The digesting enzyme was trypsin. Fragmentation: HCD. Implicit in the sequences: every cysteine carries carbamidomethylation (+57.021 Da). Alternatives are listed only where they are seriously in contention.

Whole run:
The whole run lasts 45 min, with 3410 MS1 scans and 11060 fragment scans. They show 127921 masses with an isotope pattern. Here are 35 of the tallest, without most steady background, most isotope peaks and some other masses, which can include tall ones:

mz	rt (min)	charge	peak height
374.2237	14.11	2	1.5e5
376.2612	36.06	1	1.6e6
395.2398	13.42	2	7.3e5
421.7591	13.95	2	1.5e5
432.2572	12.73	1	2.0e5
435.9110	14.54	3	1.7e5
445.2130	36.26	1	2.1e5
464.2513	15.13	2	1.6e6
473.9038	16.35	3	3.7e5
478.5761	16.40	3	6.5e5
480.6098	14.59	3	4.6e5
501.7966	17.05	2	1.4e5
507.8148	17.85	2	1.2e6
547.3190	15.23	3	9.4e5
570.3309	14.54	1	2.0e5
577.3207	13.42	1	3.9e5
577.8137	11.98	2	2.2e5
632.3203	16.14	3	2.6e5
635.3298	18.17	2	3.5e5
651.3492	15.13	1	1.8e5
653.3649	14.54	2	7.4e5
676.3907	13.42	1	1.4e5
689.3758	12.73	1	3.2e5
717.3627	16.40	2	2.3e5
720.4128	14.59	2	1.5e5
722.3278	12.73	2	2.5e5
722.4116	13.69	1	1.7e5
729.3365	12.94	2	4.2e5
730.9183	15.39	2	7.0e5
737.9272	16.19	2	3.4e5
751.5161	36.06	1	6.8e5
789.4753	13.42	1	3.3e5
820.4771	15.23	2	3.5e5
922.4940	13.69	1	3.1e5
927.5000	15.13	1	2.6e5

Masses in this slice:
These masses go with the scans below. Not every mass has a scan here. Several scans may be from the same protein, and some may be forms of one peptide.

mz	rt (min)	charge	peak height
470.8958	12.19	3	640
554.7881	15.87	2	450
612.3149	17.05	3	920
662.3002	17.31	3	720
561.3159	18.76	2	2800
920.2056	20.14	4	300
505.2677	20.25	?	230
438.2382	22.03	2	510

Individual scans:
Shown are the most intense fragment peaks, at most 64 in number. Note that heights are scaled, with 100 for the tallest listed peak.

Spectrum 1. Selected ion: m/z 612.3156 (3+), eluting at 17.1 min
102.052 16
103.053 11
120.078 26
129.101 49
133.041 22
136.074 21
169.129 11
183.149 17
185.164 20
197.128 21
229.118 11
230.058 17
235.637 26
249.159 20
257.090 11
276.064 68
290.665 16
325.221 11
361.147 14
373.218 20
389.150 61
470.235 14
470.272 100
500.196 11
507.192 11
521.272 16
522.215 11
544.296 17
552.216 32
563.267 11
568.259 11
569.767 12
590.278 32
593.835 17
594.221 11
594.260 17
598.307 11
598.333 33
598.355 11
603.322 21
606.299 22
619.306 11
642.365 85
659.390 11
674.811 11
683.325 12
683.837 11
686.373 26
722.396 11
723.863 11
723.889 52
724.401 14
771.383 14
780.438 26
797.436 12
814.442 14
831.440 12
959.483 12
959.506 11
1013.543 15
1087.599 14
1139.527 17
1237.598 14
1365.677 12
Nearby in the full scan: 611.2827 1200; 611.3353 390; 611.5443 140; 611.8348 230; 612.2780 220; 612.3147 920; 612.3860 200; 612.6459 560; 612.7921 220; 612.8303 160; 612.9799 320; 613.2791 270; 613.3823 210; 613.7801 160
Interpretation: CDLYPVKDFVQPPTR
Estimated confidence: secure, 99%
Fragment assignments: imm. F 120.08; a1 133.04; imm. Y 136.07; internal-PV 197.13; internal-DL 229.12; y4++ 235.64; b2 276.06; y5-H2O++ 290.67; a3 361.15; y3 373.22; b3 389.15; y4 470.27; y9++ 544.30; b4 552.22; b9++ 569.77; y10++ 593.84; y5 598.33; precursor-H2O+++ 606.30; b10++ 619.31; y11++ 642.37; b11-NH3++ 674.81; b11++ 683.33; y12++ 723.89; b13-H2O++ 771.38; y13++ 780.44; y8 959.51; y9 1087.60; b10 1237.60; b11 1365.68

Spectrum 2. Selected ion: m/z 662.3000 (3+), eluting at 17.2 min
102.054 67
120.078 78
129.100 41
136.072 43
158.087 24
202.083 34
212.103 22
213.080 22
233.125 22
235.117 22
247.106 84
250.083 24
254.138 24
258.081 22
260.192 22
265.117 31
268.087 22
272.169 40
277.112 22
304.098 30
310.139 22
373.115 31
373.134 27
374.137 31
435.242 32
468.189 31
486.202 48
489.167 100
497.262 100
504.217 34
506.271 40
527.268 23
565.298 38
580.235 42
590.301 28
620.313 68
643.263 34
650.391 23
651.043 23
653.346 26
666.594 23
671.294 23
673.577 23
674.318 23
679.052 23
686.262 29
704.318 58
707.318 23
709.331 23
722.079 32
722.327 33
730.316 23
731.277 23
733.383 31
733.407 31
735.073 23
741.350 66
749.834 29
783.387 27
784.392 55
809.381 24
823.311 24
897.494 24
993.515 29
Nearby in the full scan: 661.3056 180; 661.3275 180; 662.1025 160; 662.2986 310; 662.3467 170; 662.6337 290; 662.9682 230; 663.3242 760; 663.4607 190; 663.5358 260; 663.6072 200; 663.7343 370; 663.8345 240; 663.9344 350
Interpretation: E(+14.02)CSIPEM(+15.99)DPYLNAYPR
Estimated confidence: probable, 90%
Fragment assignments: y2 272.17; b2 304.10; b3-H2O 373.12; internal-PEM(+15.99) 374.14; y3 435.24; b4-H2O 486.20; internal-PEM(+15.99)D 489.17; y8++ 497.26; b4 504.22; y4 506.27; y5 620.31; b6 730.32; y6 733.41; y12++ 741.35; y8 993.52

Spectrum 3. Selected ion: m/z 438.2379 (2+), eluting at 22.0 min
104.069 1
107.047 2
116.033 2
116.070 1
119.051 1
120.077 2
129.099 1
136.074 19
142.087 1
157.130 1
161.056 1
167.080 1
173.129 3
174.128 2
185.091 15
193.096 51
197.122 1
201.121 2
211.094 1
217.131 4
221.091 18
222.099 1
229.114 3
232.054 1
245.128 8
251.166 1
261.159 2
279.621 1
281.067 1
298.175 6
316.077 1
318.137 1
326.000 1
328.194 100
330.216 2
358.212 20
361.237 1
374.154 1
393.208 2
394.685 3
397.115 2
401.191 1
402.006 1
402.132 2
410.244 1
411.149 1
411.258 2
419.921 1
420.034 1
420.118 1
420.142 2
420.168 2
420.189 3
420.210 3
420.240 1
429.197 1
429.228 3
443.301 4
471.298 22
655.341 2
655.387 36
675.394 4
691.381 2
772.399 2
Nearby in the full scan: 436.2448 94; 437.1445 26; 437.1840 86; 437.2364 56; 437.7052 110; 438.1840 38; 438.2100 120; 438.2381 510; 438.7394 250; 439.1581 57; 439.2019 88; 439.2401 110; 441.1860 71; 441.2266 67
Interpretation: GYPFILPS(-18.01)
Estimated confidence: probable, 90%
Fragment assignments: imm. Y 136.07; y2-H2O 167.08; y2 185.09; a2 193.10; b2 221.09; y3 298.18; internal-PFI 358.21; y4 411.26; precursor-H2O++ 429.23; internal-PFIL 471.30; y6 655.39; b6 691.38

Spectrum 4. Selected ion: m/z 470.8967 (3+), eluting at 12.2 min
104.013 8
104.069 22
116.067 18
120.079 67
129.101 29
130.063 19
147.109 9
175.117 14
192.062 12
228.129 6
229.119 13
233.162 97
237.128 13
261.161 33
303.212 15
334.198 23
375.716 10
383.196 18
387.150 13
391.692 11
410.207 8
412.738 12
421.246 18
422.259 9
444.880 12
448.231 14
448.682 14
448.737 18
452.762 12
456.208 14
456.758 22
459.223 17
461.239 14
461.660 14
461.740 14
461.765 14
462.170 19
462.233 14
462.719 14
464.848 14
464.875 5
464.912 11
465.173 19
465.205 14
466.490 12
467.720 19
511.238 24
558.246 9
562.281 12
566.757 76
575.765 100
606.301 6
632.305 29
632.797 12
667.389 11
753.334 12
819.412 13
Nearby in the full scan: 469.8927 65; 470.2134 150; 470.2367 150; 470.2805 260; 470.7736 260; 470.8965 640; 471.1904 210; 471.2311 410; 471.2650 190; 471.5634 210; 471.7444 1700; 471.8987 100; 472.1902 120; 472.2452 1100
Interpretation: FIESDNVCE(+14.02)KR
Estimated confidence: probable, 85%
Could also be: none of these (outside chance, 15%)
Fragment assignments: imm. F 120.08; y1 175.12; a2 233.16; b2 261.16; y2 303.21; y6++ 410.21; b4-H2O 459.22; y7++ 467.72; y8++ 511.24; y9-H2O++ 566.76; y9++ 575.77; y4 606.30; y10++ 632.31; y6 819.41

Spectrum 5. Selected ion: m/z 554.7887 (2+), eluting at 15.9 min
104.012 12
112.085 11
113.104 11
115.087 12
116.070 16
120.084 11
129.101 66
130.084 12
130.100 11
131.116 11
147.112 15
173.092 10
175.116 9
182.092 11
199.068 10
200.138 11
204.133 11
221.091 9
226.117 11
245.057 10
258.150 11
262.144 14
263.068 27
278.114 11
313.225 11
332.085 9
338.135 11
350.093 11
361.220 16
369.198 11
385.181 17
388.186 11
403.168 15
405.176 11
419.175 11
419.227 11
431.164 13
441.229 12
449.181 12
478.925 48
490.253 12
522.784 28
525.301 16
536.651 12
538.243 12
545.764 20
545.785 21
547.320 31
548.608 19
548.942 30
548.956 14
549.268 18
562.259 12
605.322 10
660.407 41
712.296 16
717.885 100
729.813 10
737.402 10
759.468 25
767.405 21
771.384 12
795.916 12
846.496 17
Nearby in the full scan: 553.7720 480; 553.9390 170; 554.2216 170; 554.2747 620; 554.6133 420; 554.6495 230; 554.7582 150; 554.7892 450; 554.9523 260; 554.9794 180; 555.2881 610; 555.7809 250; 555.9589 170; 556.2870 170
Interpretation: M(+15.99)DSVITALSR
Estimated confidence: secure, 99%
Fragment assignments: y1 175.12; b2-H2O 245.06; y2 262.14; b2 263.07; b3-H2O 332.09; b3 350.09; b4-H2O 431.16; precursor-CH4SO++ 522.78; precursor-H2O++ 545.79; y5 547.32; b5 562.26; y6 660.41; y7 759.47; y8 846.50

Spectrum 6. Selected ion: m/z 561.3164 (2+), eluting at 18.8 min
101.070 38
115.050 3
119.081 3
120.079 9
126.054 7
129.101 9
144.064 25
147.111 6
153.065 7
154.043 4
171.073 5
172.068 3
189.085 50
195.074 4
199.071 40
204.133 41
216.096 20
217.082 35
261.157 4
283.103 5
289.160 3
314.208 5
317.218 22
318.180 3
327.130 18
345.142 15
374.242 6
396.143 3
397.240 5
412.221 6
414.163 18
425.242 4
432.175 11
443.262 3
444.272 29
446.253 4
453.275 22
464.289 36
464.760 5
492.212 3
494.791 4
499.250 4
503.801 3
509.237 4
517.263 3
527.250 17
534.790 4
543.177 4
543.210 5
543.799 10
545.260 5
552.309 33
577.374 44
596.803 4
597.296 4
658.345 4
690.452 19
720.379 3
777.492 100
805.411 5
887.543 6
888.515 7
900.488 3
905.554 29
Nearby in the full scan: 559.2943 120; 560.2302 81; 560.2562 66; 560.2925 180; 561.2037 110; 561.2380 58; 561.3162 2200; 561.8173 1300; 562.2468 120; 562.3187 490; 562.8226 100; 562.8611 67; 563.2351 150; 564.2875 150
Interpretation: DTQSIIFLGK
Estimated confidence: secure, 99%
Fragment assignments: imm. F 120.08; y1-H2O 129.10; y1 147.11; a2 189.09; b2-H2O 199.07; y2 204.13; internal-QS 216.10; b2 217.08; internal-SII 314.21; y3 317.22; internal-FLG 318.18; b3-H2O 327.13; b3 345.14; internal-IIF 374.24; b4-H2O 414.16; b4 432.18; y8-H2O++ 444.27; y8++ 453.28; y4 464.29; y9-H2O++ 494.79; y9++ 503.80; a5 517.26; b5-H2O 527.25; b5 545.26; precursor-H2O++ 552.31; y5 577.37; b6 658.35; y6 690.45; y7 777.49; b7 805.41; y8-H2O 887.54; y8-NH3 888.52; b8-H2O 900.49; y8 905.55

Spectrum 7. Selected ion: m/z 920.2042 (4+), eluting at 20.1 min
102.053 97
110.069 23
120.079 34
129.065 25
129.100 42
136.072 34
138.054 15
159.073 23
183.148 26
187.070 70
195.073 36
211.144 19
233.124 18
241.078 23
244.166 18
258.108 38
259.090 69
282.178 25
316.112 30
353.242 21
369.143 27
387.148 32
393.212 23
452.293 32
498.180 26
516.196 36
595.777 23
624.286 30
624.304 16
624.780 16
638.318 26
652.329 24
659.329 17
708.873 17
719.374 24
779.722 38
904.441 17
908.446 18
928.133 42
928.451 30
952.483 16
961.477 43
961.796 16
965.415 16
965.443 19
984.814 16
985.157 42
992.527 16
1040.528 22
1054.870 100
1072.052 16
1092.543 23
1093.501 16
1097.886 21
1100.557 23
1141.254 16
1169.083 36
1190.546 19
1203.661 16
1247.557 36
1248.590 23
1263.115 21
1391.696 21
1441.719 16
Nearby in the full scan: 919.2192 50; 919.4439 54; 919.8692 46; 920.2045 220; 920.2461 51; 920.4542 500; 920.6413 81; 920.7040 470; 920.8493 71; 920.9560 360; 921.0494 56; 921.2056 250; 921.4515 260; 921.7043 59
Interpretation: AGEEEPLAVAWSTHGPADLVLTSVGPQHAGTYSCR(+14.02)
Estimated confidence: outside chance, 35%
Could also be: none of these (favoured, 65%)
Fragment assignments: imm. H 110.07; b2 129.07; b3 258.11; b4-H2O 369.14; b4 387.15; internal-PLAVA 452.29; b5-H2O 498.18; b5 516.20; y10++ 595.78; y11++ 624.29; y22+++ 779.72; y25+++ 904.44; y26+++ 928.13; y8 965.42; y28+++ 984.81; y28+++ 13C 985.16; y30+++ 1054.87; y20++ 1072.05; y9 1093.50; y31+++ 1097.89; y21++ 1100.56; y22++ 1169.08; y10 1190.55; y11 1247.56; y24++ 1263.12; y26++ 1391.70

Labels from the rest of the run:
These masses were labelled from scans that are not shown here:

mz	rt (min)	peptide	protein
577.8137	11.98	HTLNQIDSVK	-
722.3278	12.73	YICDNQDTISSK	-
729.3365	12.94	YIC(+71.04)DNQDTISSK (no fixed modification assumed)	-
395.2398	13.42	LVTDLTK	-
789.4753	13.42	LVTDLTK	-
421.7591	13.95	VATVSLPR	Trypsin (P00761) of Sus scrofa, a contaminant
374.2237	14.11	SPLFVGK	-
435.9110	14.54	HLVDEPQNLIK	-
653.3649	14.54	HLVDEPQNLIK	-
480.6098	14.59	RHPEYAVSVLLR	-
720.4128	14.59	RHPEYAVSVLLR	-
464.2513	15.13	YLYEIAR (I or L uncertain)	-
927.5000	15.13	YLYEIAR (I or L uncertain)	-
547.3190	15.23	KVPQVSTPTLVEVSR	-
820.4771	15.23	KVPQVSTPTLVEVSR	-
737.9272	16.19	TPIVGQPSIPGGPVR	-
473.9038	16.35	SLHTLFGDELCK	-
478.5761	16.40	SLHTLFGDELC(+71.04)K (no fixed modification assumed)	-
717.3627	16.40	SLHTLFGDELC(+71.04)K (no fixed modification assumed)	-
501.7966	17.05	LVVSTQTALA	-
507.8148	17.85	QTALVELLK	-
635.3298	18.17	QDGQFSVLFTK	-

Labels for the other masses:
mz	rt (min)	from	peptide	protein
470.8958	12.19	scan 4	FIESDNVCE(+14.02)KR	-
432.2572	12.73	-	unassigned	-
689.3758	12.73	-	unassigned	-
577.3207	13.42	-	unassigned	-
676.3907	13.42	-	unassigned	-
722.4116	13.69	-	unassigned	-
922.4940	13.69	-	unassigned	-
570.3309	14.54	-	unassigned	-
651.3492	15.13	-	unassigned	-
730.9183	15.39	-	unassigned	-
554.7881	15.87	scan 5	M(+15.99)DSVITALSR	-
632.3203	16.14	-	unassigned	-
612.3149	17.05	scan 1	CDLYPVKDFVQPPTR	-
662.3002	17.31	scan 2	E(+14.02)CSIPEM(+15.99)DPYLNAYPR	-
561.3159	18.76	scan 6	DTQSIIFLGK	-
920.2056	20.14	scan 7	AGEEEPLAVAWSTHGPADLVLTSVGPQHAGTYSCR(+14.02) (only a guess)	-
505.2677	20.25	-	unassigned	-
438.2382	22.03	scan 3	GYPFILPS(-18.01)	-
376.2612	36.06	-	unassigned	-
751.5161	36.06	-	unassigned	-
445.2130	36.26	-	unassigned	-